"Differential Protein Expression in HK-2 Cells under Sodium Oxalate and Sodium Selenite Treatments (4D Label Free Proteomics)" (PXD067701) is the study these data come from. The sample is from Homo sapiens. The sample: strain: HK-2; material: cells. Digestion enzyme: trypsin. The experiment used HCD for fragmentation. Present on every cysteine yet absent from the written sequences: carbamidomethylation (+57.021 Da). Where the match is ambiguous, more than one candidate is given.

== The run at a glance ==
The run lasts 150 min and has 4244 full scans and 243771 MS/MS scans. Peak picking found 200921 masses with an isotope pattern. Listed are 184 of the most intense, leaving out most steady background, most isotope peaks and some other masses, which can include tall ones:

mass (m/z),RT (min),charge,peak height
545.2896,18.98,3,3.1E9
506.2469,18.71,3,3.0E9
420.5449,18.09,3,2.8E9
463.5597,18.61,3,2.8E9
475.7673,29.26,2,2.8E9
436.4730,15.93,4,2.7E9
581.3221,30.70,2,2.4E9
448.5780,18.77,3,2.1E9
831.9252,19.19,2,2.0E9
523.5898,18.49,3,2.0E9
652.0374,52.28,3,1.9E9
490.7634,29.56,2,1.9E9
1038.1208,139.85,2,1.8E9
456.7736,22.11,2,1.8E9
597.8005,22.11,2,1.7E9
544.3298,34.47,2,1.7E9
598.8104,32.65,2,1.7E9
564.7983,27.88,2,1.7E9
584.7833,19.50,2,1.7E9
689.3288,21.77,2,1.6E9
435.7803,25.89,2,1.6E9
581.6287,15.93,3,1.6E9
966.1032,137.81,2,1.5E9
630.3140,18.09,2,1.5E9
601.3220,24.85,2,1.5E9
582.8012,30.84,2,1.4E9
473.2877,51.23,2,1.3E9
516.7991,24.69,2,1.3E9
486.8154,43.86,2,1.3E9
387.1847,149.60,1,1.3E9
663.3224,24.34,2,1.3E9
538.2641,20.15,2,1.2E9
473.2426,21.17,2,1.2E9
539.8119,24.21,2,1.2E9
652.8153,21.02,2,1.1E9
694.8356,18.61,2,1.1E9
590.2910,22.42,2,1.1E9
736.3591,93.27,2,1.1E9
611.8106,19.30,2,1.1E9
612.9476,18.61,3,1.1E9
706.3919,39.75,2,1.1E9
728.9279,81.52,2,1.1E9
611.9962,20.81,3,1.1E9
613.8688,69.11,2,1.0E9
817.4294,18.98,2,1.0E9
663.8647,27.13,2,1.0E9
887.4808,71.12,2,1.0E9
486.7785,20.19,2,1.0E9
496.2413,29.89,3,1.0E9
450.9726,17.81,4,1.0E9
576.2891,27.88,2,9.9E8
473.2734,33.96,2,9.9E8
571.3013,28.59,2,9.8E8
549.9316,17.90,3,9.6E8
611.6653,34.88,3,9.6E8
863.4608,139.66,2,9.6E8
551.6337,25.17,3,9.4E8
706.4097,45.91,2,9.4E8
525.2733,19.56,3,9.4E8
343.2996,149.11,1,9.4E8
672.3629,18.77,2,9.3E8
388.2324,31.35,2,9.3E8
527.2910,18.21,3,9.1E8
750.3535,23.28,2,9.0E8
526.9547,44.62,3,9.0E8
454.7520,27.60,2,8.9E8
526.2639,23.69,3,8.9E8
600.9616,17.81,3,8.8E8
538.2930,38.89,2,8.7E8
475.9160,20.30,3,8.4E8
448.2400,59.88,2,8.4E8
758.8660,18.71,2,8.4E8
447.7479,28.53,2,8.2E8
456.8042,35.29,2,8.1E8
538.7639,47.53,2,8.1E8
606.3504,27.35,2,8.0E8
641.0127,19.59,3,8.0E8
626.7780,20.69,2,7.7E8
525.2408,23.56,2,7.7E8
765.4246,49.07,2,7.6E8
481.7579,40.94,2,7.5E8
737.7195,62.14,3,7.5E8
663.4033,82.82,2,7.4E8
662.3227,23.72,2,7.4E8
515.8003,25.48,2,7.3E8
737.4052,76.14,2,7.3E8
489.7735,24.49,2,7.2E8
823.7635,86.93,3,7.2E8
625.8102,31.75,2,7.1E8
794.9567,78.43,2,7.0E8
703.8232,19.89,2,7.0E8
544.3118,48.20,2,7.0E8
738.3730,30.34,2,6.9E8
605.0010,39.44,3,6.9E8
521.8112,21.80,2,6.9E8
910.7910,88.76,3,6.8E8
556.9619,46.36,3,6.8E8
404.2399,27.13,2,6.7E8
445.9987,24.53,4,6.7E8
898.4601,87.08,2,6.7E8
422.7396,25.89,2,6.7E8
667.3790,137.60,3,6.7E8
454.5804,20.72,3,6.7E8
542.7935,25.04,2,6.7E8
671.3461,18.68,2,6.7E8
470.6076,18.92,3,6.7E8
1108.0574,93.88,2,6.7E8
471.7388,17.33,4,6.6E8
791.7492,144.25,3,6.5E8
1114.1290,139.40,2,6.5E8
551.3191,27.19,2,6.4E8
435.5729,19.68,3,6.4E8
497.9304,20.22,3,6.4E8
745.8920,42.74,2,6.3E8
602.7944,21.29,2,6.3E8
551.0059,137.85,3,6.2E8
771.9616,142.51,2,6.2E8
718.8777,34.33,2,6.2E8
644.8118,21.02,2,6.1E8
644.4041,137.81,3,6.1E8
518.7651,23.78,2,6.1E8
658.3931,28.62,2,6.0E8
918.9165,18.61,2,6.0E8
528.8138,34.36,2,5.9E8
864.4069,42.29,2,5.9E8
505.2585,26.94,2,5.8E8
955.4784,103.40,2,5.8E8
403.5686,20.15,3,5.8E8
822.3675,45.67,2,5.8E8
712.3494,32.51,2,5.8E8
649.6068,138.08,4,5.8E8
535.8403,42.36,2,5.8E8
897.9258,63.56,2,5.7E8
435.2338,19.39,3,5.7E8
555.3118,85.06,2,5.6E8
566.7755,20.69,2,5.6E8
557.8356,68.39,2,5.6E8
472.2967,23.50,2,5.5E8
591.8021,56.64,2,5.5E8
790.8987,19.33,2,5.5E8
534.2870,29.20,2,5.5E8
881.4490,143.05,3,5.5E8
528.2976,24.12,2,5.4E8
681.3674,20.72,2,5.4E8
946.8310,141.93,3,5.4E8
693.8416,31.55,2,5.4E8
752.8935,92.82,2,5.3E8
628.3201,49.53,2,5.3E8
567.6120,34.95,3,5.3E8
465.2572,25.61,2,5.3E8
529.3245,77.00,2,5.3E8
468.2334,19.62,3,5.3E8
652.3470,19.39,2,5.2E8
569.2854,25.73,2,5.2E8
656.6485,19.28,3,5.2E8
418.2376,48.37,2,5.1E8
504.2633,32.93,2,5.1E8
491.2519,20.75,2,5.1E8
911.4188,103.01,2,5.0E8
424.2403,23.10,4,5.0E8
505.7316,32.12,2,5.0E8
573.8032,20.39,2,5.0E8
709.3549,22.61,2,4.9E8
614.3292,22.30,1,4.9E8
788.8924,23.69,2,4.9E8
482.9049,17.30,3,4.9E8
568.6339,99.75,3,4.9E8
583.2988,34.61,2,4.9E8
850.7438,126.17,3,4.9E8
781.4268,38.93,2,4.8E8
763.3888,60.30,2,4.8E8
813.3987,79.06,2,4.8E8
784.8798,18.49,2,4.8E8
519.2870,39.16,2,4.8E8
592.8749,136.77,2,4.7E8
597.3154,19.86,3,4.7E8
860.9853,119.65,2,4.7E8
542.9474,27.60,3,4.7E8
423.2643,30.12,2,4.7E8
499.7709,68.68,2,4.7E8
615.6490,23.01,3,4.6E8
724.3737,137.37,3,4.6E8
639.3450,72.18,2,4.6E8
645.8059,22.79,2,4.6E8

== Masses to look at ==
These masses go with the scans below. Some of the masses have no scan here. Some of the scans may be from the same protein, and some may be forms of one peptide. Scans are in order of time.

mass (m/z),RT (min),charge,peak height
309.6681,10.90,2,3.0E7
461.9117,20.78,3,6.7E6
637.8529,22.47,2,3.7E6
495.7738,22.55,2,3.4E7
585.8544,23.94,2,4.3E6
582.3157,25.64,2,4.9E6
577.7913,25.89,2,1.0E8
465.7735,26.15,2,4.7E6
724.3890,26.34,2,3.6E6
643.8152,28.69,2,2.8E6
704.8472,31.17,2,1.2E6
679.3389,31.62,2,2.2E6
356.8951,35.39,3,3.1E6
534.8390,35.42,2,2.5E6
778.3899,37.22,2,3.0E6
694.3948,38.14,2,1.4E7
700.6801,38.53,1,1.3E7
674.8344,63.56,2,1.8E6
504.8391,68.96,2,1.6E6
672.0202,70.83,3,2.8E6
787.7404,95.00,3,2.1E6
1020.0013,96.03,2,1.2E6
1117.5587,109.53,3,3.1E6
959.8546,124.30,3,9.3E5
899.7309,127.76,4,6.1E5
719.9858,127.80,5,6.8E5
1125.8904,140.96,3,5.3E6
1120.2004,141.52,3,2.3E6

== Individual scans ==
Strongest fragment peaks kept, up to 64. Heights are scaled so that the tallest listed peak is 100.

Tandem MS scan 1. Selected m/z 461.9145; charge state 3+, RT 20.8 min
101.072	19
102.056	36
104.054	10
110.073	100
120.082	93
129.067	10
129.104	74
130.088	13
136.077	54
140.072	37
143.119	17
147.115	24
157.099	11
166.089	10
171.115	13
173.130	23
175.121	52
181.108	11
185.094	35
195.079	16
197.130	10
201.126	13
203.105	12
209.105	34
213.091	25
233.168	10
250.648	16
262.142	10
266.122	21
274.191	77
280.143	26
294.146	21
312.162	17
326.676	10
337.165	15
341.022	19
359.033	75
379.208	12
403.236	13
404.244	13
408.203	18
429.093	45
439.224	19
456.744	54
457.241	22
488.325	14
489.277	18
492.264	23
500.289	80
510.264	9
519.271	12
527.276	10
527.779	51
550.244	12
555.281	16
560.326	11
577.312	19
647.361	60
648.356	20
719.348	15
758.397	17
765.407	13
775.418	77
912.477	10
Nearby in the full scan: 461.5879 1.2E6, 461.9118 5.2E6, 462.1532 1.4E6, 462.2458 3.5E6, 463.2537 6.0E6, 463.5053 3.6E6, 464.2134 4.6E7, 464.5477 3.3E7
Peak identities:
y1 +R	175.121
y2 +V	274.191
y3 +E	403.236
y4 +P	500.289
y4++	250.648
y5 +F	647.361
y6 +Q	775.418
y7 +H	912.477
y7++	456.744
y8++ +A	492.264
y9++ +A	527.779
y10++ +V	577.312
y6-NH3	758.397
y6-H2O++	379.208
y9-NH3++	519.271
b2-H2O	213.091
b3-H2O	312.162
b7-H2O	719.348
a1	102.056
a2	203.105
VA-CO internal	143.119
VA internal	171.115
TV-CO internal	173.130
TV internal	201.126
AH internal	209.105
AAH internal	280.143
AHQ internal	337.165
AAHQ internal	408.203
imm. Q	101.072
imm. H	110.073
imm. F	120.082
Possible sequences:
1. ETVAAHQFPEVR 90%

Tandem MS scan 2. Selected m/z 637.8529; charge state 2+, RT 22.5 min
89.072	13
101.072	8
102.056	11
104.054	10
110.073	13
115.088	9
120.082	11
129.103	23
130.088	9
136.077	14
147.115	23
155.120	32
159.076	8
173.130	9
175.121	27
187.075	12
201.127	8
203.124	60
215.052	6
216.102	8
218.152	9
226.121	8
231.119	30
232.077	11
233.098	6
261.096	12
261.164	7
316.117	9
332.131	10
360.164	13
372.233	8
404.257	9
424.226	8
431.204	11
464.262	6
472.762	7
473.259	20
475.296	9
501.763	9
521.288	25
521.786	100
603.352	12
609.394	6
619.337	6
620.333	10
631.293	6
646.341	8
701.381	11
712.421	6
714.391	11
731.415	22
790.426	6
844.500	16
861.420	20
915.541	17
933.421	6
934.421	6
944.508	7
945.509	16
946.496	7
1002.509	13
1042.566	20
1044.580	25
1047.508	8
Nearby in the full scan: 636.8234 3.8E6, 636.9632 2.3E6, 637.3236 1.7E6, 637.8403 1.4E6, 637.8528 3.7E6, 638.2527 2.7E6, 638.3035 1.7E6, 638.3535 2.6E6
Peak identities:
y1 +K	147.115
y2 +A	218.152
y4 +SV	404.257
y5 +A	475.296
y6 +Q	603.352
y7 +Q	731.415
y8 +I	844.500
y9 +A	915.541
y10 +E	1044.580
b2 +VM	231.119
b3 +E	360.164
b4 +A	431.204
y1-H2O	129.103
y1-NH3	130.088
y2-NH3	201.127
y7-NH3	714.391
a2	203.124
MEA internal	332.131
imm. Q	101.072
imm. E	102.056
imm. M	104.054
Possible sequences:
1. VMEAIQQASVAK 99%

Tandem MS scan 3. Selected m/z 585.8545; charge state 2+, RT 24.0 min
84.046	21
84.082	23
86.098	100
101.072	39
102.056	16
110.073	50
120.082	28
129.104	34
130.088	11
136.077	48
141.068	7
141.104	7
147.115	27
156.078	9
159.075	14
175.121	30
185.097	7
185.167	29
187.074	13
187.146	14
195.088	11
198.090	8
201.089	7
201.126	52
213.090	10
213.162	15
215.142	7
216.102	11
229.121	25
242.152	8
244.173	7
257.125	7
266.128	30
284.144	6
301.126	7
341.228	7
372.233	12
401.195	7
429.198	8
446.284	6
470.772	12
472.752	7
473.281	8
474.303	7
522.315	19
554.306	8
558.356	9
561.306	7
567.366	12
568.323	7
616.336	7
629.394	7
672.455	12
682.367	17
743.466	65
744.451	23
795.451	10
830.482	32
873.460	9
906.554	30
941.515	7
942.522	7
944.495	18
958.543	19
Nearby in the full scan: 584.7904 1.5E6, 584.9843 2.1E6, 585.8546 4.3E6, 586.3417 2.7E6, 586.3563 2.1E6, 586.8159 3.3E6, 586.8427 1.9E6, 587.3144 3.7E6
Peak identities:
y1 +R	175.121
y7++	372.233
y8 +S	830.482
y9 +Q	958.543
b2 +VL	213.162
y9-NH3	941.515
y9-H2O++	470.772
a2	185.167
imm. Q-NH3	84.046
imm. L/I	86.098
imm. Q	101.072
y9-NH3 isotope	942.522
Possible sequences:
1. VLQSPATTVVR 85%

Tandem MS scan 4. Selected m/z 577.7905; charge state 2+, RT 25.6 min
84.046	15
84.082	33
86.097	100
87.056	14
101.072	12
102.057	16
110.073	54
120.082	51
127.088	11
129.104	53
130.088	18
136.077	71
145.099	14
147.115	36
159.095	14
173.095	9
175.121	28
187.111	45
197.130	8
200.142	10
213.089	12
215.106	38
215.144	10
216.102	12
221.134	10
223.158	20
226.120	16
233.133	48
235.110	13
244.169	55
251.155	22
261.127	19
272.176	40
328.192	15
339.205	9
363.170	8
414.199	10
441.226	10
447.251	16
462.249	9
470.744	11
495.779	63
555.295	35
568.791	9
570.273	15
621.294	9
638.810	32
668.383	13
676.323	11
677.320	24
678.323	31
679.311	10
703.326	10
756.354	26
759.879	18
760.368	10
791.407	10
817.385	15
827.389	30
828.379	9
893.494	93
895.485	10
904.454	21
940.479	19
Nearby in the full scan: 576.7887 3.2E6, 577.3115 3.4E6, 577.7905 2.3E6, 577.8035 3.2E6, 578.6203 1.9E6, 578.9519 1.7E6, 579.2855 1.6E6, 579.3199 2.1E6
Peak identities:
y1 +R	175.121
y3 +HE	441.226
y4 +E	570.273
y5 +W	756.354
y6 +A	827.389
y6++	414.199
y7 +L	940.479
y7++	470.744
b2 +DV	215.106
b3 +L	328.192
a2	187.111
parent-H2O++	568.791
imm. E-H2O	84.046
imm. L/I	86.097
imm. E	102.057
imm. H	110.073
imm. W	159.095
Possible sequences:
1. DVLAWEHER 99%

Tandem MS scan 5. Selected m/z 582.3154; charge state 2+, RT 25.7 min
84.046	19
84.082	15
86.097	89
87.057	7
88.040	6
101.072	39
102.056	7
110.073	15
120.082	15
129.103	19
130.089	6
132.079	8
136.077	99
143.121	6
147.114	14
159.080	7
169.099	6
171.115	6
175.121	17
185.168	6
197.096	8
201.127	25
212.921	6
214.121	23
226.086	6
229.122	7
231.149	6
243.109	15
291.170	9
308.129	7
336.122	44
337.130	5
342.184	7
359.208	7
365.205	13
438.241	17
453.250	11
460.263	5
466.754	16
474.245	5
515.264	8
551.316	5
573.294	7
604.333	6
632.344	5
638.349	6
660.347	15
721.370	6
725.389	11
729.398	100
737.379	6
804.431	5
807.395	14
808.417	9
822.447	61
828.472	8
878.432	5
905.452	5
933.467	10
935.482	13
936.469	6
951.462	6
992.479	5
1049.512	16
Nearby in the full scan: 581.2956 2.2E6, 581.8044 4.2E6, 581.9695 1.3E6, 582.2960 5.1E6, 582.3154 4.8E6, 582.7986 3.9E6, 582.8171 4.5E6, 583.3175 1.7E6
Peak identities:
y1 +K	147.114
y3 +GS	291.170
y4 +F	438.241
y5 +L	551.316
y6 +S	638.349
y7 +S	725.389
y8 +P	822.447
b2 +VN	214.121
b3 +Q	342.184
y1-H2O	129.103
y1-NH3	130.089
y8-H2O	804.431
y9-NH3	933.467
y9-H2O++	466.754
b2-NH3	197.096
imm. Q-NH3	84.046
imm. K-NH3	84.082
imm. L/I	86.097
imm. N	87.057
imm. Q	101.072
imm. F	120.082
Possible sequences:
1. VNQPSSLFGSK 99%

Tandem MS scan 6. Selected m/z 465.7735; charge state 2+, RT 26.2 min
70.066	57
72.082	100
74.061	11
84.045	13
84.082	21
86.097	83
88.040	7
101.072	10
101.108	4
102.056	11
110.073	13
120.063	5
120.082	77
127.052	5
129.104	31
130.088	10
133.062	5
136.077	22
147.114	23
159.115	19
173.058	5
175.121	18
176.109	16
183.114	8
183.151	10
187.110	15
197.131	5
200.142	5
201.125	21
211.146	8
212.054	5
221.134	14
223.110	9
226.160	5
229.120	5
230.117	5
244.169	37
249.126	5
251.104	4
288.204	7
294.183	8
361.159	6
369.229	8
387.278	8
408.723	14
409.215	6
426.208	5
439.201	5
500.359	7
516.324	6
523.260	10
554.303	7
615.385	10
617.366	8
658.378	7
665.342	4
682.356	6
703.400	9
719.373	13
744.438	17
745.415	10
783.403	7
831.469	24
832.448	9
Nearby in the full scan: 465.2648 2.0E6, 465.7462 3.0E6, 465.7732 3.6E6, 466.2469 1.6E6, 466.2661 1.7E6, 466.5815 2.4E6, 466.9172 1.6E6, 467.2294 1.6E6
Peak identities:
y1 +R	175.121
y2 +I	288.204
y3 +V	387.278
y4 +L	500.359
y5 +D	615.385
y6 +E	744.438
y7 +S	831.469
b2 +VS	187.110
a2	159.115
imm. V	72.082
imm. E-H2O	84.045
imm. L/I	86.097
imm. D	88.040
imm. E	102.056
Possible sequences:
1. VSEDLVIR 95%

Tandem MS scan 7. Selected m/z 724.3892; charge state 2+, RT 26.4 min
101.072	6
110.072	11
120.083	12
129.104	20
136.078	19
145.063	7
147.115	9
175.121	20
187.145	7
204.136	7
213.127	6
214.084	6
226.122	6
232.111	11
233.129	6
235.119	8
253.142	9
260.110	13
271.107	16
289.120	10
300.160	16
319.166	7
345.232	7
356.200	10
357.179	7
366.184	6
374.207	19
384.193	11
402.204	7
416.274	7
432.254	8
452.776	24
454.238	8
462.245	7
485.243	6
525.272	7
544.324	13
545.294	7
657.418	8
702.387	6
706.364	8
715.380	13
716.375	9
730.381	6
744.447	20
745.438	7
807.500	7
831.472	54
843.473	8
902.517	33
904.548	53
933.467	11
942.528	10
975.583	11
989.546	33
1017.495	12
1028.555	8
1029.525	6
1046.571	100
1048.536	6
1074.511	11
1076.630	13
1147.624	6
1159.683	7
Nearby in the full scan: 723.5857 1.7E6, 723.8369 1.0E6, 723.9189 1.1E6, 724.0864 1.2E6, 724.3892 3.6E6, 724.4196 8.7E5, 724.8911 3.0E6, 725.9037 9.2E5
Peak identities:
y1 +R	175.121
y3 +AV	345.232
y4 +A	416.274
y5 +Q	544.324
y6 +I	657.418
y7 +S	744.447
y8 +S	831.472
y9 +A	902.517
y10 +S	989.546
y11 +G	1046.571
b2 +GS	145.063
b4 +SG	289.120
b5 +L	402.204
y11-H2O	1028.555
b3-H2O	214.084
b4-H2O	271.107
b5-H2O	384.193
a5	374.207
parent-H2O++	715.380
imm. Q	101.072
Possible sequences:
1. GSSGLGSASSIQAAVR 99%

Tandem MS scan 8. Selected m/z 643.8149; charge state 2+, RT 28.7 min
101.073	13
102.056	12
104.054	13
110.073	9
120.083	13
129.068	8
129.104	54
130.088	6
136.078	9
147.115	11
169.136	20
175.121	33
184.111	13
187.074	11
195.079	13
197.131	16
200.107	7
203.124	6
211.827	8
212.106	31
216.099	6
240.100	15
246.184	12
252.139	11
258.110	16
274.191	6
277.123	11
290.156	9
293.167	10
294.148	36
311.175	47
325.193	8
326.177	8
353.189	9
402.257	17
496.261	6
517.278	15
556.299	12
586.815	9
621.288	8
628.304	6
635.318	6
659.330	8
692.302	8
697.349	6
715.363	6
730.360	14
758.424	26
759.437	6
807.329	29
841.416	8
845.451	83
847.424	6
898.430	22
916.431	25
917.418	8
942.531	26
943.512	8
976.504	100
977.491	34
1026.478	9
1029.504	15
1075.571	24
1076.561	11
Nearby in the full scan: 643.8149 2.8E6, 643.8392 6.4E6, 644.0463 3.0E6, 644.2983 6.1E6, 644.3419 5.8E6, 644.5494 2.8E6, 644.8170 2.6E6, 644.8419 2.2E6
Peak identities:
y1 +R	175.121
y4 +SSF	496.261
y5 +Y	659.330
y6 +A	730.360
y8 +AD	916.431
y9 +I	1029.504
b2 +EQ	258.110
b6	628.304
y8-H2O	898.430
b2-H2O	240.100
b3-H2O	353.189
a1	102.056
imm. Q	101.073
imm. F	120.083
imm. Y	136.078
Possible sequences:
1. EQIADAYSSFR 99%

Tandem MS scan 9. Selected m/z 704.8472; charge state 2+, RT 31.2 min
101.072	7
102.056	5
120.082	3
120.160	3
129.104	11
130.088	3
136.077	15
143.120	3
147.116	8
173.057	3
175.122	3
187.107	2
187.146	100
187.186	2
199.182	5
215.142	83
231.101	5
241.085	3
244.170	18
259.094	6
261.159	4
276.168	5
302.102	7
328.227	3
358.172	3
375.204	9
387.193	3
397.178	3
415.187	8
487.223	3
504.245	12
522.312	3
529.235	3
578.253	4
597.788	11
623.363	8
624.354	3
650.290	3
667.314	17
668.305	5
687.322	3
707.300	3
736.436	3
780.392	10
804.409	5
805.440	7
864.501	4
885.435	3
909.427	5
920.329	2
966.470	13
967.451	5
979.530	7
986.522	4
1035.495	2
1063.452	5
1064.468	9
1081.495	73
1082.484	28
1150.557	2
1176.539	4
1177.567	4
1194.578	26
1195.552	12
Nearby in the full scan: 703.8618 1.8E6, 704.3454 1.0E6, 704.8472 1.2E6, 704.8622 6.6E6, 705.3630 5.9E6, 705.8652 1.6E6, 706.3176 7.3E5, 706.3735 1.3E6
Peak identities:
y1 +R	175.122
y2 +T	276.168
y4 +FV	522.312
y5 +T	623.363
y6 +I	736.436
y7 +Q	864.501
y8 +D	979.530
b2 +GD	173.057
b3 +E	302.102
y11-H2O++	667.314
imm. Q	101.072
imm. E	102.056
imm. F	120.082
Possible sequences:
1. GDEQDQITFVTR 90%

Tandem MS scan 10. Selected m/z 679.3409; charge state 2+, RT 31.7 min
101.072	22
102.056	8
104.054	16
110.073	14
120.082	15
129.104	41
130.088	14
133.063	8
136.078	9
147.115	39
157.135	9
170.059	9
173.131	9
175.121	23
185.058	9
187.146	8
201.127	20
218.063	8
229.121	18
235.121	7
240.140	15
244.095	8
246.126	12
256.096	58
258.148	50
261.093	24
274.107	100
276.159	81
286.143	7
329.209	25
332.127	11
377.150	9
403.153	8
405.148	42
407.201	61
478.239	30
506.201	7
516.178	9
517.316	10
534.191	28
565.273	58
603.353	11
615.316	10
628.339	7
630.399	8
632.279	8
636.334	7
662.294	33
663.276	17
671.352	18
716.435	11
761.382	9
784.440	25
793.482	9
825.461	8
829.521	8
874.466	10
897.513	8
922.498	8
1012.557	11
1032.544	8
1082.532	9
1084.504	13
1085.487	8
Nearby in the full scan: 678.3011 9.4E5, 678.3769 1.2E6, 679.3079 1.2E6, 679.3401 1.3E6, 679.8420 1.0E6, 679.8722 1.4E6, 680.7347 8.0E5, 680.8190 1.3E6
Peak identities:
y1 +R	175.121
y6	671.352
y7 +L	784.440
y8 +I	897.513
y9 +D	1012.557
b2 +GC	218.063
imm. Q	101.072
imm. E	102.056
Possible sequences:
1. GCQDILENVPGR 75%

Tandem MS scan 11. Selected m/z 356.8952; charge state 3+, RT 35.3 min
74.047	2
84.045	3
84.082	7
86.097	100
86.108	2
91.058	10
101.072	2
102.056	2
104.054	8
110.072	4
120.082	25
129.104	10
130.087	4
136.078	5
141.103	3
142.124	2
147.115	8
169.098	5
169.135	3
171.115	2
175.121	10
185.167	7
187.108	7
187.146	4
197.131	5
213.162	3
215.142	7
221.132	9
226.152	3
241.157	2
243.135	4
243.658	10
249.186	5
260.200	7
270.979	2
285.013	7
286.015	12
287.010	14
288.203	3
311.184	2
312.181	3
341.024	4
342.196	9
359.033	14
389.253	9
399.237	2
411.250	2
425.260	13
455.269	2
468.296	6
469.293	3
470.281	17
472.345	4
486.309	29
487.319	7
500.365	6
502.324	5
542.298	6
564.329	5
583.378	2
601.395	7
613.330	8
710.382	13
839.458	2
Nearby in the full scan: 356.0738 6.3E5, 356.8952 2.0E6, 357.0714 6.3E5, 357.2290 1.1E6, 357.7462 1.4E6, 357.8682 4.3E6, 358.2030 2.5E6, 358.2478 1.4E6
Peak identities:
y1 +R	175.121
y2 +I	288.203
y3 +T	389.253
y4 +P	486.309
y4++	243.658
b2 +KP	226.152
b4 +PF	470.281
y4-H2O	468.296
TI-CO internal	187.146
TI-H2O internal	197.131
TI internal	215.142
PPFI internal	455.269
imm. K-NH3	84.082
imm. L/I	86.097
imm. F	120.082
Possible sequences:
1. KPPFIPTIR 99%

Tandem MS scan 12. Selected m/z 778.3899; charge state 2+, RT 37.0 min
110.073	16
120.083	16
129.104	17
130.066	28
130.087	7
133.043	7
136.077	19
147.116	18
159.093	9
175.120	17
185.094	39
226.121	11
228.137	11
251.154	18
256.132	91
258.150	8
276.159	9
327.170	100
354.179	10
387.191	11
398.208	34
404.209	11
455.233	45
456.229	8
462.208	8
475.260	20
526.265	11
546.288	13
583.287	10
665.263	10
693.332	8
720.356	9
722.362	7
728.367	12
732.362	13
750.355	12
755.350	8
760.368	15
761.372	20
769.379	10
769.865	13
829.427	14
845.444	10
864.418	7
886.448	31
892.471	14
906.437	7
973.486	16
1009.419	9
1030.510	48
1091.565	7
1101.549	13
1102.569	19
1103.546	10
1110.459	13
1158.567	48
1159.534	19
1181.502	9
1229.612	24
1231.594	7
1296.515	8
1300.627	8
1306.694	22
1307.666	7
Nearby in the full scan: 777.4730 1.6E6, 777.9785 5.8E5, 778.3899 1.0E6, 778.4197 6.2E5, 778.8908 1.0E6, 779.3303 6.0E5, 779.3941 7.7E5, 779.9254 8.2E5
Peak identities:
y1 +K	147.116
y2 +E	276.159
y3 +Q	404.209
y4 +A	475.260
y5 +A	546.288
y6 +W	732.362
y7 +P	829.427
y8 +G	886.448
y9 +S	973.486
y10 +G	1030.510
y11 +A	1101.549
y12 +G	1158.567
y13 +A	1229.612
y14 +A	1300.627
b2 +[+42.0106]-AA	185.094
b3 +A	256.132
b4 +A	327.170
b5 +A	398.208
b6 +G	455.233
b7 +A	526.265
b8 +G	583.287
y1-H2O	129.104
y1-NH3	130.087
y2-H2O	258.150
y3-NH3	387.191
a3	228.137
parent-H2O++	769.379
parent-NH3++	769.865
imm. W	159.093
Possible sequences:
1. [+42.0106]-AAAAAGAGSGPWAAQEK 99%

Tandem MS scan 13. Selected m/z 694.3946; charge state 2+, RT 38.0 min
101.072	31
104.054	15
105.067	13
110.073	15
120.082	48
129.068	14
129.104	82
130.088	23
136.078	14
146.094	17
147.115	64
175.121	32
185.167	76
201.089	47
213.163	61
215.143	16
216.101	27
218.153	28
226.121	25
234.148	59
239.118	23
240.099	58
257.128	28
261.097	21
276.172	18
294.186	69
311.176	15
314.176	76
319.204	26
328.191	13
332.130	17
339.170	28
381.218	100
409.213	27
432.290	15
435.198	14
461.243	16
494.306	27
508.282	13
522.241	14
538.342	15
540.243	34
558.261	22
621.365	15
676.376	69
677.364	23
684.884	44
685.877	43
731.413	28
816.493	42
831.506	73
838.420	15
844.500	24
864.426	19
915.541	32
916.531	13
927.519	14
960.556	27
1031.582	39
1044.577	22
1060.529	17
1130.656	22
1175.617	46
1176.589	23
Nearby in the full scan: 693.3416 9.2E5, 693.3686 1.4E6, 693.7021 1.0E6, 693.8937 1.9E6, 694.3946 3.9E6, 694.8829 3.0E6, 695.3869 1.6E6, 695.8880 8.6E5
Against scan 2, the neutral mass is about 113.08 Da heavier. The peaks in common include that scan's y1, y2, y7, y8, y9 and y10.
Peak identities:
y1 +K	147.115
y2 +A	218.153
y7	731.413
y8 +I	844.500
y9 +A	915.541
y10 +E	1044.577
y11 +M	1175.617
b2 +IV	213.163
y1-H2O	129.104
y1-NH3	130.088
a2	185.167
parent-NH3++	685.877
EAI internal	314.176
MEA internal	332.130
imm. Q	101.072
imm. M	104.054
Possible sequences:
1. IVMEAIQQASVAK 99%

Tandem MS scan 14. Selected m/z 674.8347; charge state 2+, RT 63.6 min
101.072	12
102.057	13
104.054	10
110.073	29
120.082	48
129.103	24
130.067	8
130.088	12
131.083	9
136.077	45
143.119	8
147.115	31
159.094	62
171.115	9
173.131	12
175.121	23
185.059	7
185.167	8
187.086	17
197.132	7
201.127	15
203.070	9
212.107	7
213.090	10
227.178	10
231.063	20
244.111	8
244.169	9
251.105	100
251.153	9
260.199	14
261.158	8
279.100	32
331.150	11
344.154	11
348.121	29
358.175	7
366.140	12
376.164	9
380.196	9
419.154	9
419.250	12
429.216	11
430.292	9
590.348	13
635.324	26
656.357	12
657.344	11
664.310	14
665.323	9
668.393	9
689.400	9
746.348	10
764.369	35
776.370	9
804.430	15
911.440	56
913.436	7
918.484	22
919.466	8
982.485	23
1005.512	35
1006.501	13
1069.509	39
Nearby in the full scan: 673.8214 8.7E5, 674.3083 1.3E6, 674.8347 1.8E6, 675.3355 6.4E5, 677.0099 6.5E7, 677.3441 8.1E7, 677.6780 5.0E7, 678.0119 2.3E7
Peak identities:
y1 +K	147.115
y2 +L	260.199
y5 +CAV	590.348
y6 +V	689.400
y7 +D	804.430
y8 +N	918.484
y9 +S	1005.512
b2 +DD	231.063
b3 +L	344.154
y1-H2O	129.103
y1-NH3	130.088
a2	203.070
Possible sequences:
1. DDLSNDVCAVLK 90%

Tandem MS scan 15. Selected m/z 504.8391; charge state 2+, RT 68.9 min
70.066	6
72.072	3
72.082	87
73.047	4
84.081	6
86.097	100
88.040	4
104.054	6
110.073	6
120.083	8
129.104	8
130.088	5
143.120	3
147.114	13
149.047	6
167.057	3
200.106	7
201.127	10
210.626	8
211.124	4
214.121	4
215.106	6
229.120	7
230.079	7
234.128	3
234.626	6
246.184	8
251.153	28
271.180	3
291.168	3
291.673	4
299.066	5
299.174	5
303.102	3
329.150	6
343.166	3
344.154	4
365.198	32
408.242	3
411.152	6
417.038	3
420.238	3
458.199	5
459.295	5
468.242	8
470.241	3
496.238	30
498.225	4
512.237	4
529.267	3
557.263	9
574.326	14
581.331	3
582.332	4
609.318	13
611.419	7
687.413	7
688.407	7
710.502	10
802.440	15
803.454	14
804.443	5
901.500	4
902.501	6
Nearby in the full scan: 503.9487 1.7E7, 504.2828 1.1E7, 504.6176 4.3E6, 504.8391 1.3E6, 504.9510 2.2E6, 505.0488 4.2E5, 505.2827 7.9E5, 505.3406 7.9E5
Peak identities: nothing assigned
Possible sequences: no confident match

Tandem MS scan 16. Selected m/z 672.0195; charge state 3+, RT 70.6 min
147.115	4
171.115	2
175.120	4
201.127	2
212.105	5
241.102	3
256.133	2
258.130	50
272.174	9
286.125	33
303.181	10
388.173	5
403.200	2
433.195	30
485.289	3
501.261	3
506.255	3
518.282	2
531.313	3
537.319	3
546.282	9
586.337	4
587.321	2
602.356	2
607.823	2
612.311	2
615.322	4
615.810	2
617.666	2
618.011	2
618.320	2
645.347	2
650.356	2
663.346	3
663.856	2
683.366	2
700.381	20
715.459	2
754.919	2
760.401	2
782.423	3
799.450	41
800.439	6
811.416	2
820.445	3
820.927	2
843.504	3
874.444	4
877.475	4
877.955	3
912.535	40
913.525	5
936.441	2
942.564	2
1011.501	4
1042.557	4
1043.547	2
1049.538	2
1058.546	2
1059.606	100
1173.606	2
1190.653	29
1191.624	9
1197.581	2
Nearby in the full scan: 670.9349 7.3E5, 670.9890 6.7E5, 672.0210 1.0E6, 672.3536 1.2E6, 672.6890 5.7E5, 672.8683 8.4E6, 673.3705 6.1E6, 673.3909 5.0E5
Peak identities:
y1 +R	175.120
y2 +Q	303.181
y6	760.401
y7 +N	874.444
y8 +H	1011.501
y8++	506.255
y13++	754.919
y14++ +M	820.445
y16+++ +PN	617.666
Possible sequences:
1. YPNMTAVLLHNTQLDQR 90%

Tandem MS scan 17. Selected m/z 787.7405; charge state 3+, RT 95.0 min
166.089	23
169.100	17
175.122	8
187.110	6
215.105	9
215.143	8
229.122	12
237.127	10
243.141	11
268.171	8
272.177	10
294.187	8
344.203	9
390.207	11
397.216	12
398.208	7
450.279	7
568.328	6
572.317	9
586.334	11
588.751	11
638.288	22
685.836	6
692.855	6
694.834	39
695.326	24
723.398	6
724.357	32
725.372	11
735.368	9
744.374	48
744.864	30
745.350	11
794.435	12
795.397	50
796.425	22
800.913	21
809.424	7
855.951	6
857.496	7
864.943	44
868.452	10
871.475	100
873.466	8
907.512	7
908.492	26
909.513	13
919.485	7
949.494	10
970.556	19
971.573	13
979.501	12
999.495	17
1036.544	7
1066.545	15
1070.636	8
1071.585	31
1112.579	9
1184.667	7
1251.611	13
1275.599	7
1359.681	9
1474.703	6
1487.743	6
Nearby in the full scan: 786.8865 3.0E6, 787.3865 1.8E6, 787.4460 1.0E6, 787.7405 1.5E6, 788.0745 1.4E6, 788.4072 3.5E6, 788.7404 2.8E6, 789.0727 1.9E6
Peak identities:
y1 +F	166.089
y2 +A	237.127
b10++	588.751
b11++ +V	638.288
b12++ +L	694.834
b13 +V	1487.743
b13++	744.374
b14++ +L	800.913
b15++ +Q	864.943
b12-H2O++	685.836
b13-H2O++	735.368
a2	215.143
PAV internal	268.171
PAVE internal	397.216
Possible sequences:
1. ELEESHDQHAVLVLQPAVEAF 90%

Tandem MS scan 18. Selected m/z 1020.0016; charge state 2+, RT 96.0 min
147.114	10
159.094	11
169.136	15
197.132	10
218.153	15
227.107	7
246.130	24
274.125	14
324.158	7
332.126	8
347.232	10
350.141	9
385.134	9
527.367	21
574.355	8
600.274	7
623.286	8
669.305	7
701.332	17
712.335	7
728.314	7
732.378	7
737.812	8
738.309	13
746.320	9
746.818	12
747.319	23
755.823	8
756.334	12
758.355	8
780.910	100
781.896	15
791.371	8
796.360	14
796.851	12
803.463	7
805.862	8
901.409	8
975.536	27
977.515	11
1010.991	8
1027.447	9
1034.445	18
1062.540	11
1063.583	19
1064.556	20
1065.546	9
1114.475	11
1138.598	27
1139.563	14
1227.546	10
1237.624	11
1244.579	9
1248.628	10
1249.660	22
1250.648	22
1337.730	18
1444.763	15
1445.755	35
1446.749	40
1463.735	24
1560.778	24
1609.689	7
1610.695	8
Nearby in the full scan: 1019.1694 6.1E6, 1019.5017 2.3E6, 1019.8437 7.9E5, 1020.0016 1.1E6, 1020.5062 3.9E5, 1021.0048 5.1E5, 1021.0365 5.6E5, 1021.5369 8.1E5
Peak identities:
y1 +K	147.114
y2 +A	218.153
y5 +PLV	527.367
y7 +FE	803.463
y9 +GD	975.536
y10 +Y	1138.598
y11 +V	1237.624
y13 +PE	1463.735
y13++	732.378
y14 +P	1560.778
y14++	780.910
b3 +FSD	350.141
b8	901.409
b14	1609.689
y13-H2O	1445.755
y13-NH3	1446.749
b3-H2O	332.126
parent-H2O++	1010.991
EPP internal	324.158
b14 isotope	1610.695
Possible sequences:
1. FSDEPPEVYGDFEPLVAK 99%

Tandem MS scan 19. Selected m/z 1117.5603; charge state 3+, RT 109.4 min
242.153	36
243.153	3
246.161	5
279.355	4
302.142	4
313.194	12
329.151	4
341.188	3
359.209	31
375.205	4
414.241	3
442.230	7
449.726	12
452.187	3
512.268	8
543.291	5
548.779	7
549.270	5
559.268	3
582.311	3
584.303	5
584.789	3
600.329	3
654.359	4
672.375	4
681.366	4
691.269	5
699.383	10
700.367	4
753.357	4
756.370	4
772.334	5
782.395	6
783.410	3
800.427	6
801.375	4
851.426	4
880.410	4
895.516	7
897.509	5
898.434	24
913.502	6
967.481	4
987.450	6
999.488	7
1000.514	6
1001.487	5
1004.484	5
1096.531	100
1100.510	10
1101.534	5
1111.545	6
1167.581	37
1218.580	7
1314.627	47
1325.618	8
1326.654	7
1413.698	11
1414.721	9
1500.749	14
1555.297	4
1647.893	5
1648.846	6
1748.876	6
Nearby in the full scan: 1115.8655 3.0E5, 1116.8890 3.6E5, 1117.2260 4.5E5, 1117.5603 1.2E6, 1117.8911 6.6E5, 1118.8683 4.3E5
Peak identities:
y2 +AR	246.161
y3 +E	375.205
y4 +H	512.268
y7 +SAM	801.375
y8 +P	898.434
y8++	449.726
y9 +T	999.488
y10 +P	1096.531
y10++	548.779
y11 +A	1167.581
y12 +F	1314.627
y13 +V	1413.698
y14 +S	1500.749
y16 +TF	1748.876
y22++	1218.580
y24++ +TI	1325.618
b2 +LQ	242.153
b3 +A	313.194
b4 +E	442.230
b5 +T	543.291
b7 +GV	699.383
b8 +T	800.427
b9 +I	913.502
b10 +S	1000.514
y8-H2O	880.410
b7-H2O	681.366
b8-H2O	782.395
b8-NH3	783.410
b9-H2O	895.516
b11-NH3	1111.545
a4	414.241
QAE internal	329.151
Possible sequences:
1. LQAETGVTISQVDEETFSVFAPTPSAMHEAR via the M+2 peak 99%

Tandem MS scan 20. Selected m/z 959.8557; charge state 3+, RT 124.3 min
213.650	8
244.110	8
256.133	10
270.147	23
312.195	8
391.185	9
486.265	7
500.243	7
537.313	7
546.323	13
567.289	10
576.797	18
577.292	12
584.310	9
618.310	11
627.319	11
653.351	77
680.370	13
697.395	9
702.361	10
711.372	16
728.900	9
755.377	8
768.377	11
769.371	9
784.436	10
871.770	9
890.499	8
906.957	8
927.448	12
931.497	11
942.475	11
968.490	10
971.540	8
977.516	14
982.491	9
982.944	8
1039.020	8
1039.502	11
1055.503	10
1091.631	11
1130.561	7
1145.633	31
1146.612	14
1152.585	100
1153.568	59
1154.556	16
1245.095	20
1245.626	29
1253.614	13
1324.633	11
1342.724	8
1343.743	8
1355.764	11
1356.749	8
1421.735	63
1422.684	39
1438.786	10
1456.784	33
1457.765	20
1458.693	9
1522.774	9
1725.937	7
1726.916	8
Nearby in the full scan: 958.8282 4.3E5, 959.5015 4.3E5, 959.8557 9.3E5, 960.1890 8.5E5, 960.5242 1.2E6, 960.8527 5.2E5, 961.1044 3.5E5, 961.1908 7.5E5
Peak identities:
y5	653.351
y6 +D	768.377
y8 +SL	968.490
y9 +S	1055.503
y10 +P	1152.585
y10++	576.797
y11 +T	1253.614
y11++	627.319
y12 +A	1324.633
y13 +P	1421.735
y13++	711.372
y14 +T	1522.774
b4	486.265
b6 +PP	680.370
b8 +PL	890.499
b9 +S	977.516
b11 +PA	1145.633
b13 +PL	1355.764
b14 +T	1456.784
b14++	728.900
b17 +PAT	1725.937
y11-H2O++	618.310
y13-H2O++	702.361
y18-NH3++	942.475
b14-H2O	1438.786
TPA internal	270.147
PLT internal	312.195
Possible sequences:
1. IKDEPPPLSPAPLTPATPSSLDPFFSR 99%

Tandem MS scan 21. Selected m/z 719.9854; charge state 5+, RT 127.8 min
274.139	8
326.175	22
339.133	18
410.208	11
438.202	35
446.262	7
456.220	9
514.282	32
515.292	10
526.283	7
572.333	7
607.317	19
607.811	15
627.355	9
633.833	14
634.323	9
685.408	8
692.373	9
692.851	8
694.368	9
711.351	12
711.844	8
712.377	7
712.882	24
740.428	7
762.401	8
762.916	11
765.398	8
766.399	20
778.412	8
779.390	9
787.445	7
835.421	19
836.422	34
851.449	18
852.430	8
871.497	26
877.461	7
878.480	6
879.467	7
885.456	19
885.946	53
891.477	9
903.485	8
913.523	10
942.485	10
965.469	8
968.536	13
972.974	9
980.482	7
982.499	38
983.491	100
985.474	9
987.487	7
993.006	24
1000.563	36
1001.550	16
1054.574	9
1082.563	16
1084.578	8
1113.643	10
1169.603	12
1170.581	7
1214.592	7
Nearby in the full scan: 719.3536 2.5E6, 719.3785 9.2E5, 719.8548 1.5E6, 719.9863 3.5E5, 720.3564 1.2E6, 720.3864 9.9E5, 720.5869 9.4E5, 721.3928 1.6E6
Peak identities:
y5	514.282
y6 +L	627.355
y7 +L	740.428
y10 +YEH	1169.603
y12++ +NT	692.851
y13++ +F	766.399
y15++ +GL	851.449
y18++ +SNA	987.487
b7	778.412
b8++ +I	446.262
b9 +Y	1054.574
b10 +C	1214.592
b10++	607.811
b12++ +PI	712.882
b13++ +V	762.401
b16-H2O++	903.485
Possible sequences:
1. KGHELVNIYCPIVVSNAGLFNTYEHLLPGNAR 90%

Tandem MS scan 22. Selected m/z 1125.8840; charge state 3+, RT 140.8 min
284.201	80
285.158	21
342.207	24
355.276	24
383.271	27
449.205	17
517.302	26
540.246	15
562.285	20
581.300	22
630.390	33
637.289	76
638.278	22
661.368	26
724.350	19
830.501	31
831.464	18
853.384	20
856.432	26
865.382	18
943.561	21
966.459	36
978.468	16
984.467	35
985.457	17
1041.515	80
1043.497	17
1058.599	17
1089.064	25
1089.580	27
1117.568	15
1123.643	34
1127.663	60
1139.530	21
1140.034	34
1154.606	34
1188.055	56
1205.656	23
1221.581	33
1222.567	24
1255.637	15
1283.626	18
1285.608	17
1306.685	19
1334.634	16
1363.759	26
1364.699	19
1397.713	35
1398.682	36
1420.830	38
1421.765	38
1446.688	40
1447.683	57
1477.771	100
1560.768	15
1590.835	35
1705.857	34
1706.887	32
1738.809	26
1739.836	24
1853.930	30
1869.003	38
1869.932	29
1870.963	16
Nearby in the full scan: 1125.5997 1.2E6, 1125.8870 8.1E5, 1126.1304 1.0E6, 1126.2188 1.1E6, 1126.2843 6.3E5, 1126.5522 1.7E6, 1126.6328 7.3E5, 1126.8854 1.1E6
Peak identities:
y5	581.300
y7 +FQ	856.432
y8 +Q	984.467
y9 +G	1041.515
y10 +I	1154.606
y11 +E	1283.626
y12 +N[+0.9840]	1398.682
y15 +PMI	1739.836
y20++	1140.034
y8-H2O	966.459
Possible sequences:
1. AFFGTM[+15.9949]DTLPPPTEDPMIN[+0.9840]EIGQFQSFAEK 60%
2. AFFGTM[+15.9949]DTLPPPTEDPMINEIGQFQSFAEK via the M+1 peak 15%
Either deamidation, or the instrument picked a heavier isotope.

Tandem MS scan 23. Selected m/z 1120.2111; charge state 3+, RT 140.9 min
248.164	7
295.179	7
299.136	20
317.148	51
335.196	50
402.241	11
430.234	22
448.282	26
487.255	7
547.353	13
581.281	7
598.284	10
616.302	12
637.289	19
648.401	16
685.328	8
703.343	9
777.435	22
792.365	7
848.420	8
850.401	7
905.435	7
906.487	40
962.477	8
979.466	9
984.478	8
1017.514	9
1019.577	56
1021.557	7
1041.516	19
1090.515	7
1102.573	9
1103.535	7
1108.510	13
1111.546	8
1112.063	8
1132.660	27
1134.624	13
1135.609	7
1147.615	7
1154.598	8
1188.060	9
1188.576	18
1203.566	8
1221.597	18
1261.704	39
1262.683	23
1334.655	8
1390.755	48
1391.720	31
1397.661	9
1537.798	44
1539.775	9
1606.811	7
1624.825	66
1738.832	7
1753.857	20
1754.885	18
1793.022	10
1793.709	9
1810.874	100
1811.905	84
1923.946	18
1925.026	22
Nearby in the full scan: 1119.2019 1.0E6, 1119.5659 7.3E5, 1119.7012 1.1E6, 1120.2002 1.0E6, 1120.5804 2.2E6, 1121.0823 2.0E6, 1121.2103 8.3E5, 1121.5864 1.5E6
Peak identities:
y8	984.478
y9 +G	1041.516
y10 +I	1154.598
y12 +NE	1397.661
y15 +PMI	1738.832
y21++	1188.060
b6-H2O	637.289
Possible sequences:
1. AFFGTMDTLPPPTEDPMINEIGQFQSFAEK 60%

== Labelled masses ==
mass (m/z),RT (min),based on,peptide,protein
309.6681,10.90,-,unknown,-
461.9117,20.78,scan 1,ETVAAHQFPEVR,NCLN
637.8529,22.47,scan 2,VMEAIQQASVAK,PNPT1
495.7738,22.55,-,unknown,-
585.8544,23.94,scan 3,VLQSPATTVVR,PNPT1
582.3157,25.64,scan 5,VNQPSSLFGSK,HUWE1
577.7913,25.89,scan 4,DVLAWEHER,NCLN
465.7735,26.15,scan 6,VSEDLVIR,TOR1AIP1
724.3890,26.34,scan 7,GSSGLGSASSIQAAVR,HUWE1
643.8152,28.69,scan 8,EQIADAYSSFR,TOR1AIP1
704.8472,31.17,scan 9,GDEQDQITFVTR,HUWE1
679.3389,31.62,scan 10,GCQDILENVPGR (uncertain),"PKN2, if the peptide is right"
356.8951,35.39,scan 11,KPPFIPTIR,PKN2
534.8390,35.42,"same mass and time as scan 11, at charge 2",KPPFIPTIR,PKN2
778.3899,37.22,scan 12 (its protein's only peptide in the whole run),[+42.0106]-AAAAAGAGSGPWAAQEK,CCZ1 (rests on one peptide)
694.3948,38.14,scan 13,IVMEAIQQASVAK,PNPT1
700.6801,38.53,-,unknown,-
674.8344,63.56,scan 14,DDLSNDVCAVLK,PKN2
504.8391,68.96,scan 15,unknown,-
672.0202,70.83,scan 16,YPNMTAVLLHNTQLDQR,PNPT1
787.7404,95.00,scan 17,ELEESHDQHAVLVLQPAVEAF,HUWE1
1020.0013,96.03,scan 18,FSDEPPEVYGDFEPLVAK,TOR1AIP1
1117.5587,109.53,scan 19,LQAETGVTISQVDEETFSVFAPTPSAMHEAR via the M+2 peak,PNPT1
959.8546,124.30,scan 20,IKDEPPPLSPAPLTPATPSSLDPFFSR,HUWE1
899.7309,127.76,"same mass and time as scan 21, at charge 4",KGHELVNIYCPIVVSNAGLFNTYEHLLPGNAR,RETSAT
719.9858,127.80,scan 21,KGHELVNIYCPIVVSNAGLFNTYEHLLPGNAR,RETSAT
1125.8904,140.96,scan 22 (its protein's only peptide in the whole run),AFFGTM[+15.9949]DTLPPPTEDPMIN[+0.9840]EIGQFQSFAEK (uncertain),"SLC35G2, if the peptide is right (rests on one peptide)"
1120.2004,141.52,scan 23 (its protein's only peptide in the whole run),AFFGTMDTLPPPTEDPMINEIGQFQSFAEK (uncertain),"SLC35G2, if the peptide is right (rests on one peptide)"

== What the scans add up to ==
- Scans 1 and 4: 2 peptides of BOS complex subunit NCLN (NCLN, Q969V3). These scans cover residues 342-353 and 366-374 of its 563 residues.
- Scans 2, 3, 13, 16 and 19: 5 peptides of Polyribonucleotide nucleotidyltransferase 1, mitochondrial (PNPT1, Q8TCS8). These scans cover residues 570-582, 631-661, 699-715 and 751-761 of its 783 residues.
- Scans 5, 7, 9, 17 and 20: 5 peptides of E3 ubiquitin-protein ligase HUWE1 (HUWE1, Q7Z6Z7). These scans cover residues 420-431, 2257-2267, 3751-3766, 3866-3886 and 3911-3937 of its 4374 residues.
- Scans 6, 8 and 18: 3 peptides of Torsin-1A-interacting protein 1 (TOR1AIP1, Q5JTV8). These scans cover residues 59-76, 185-192 and 427-437 of its 583 residues.
- Scans 11 and 14: 2 peptides of Serine/threonine-protein kinase N2 (PKN2, Q16513). These scans cover residues 387-398 and 930-938 of its 984 residues. Scan 10 may belong here too.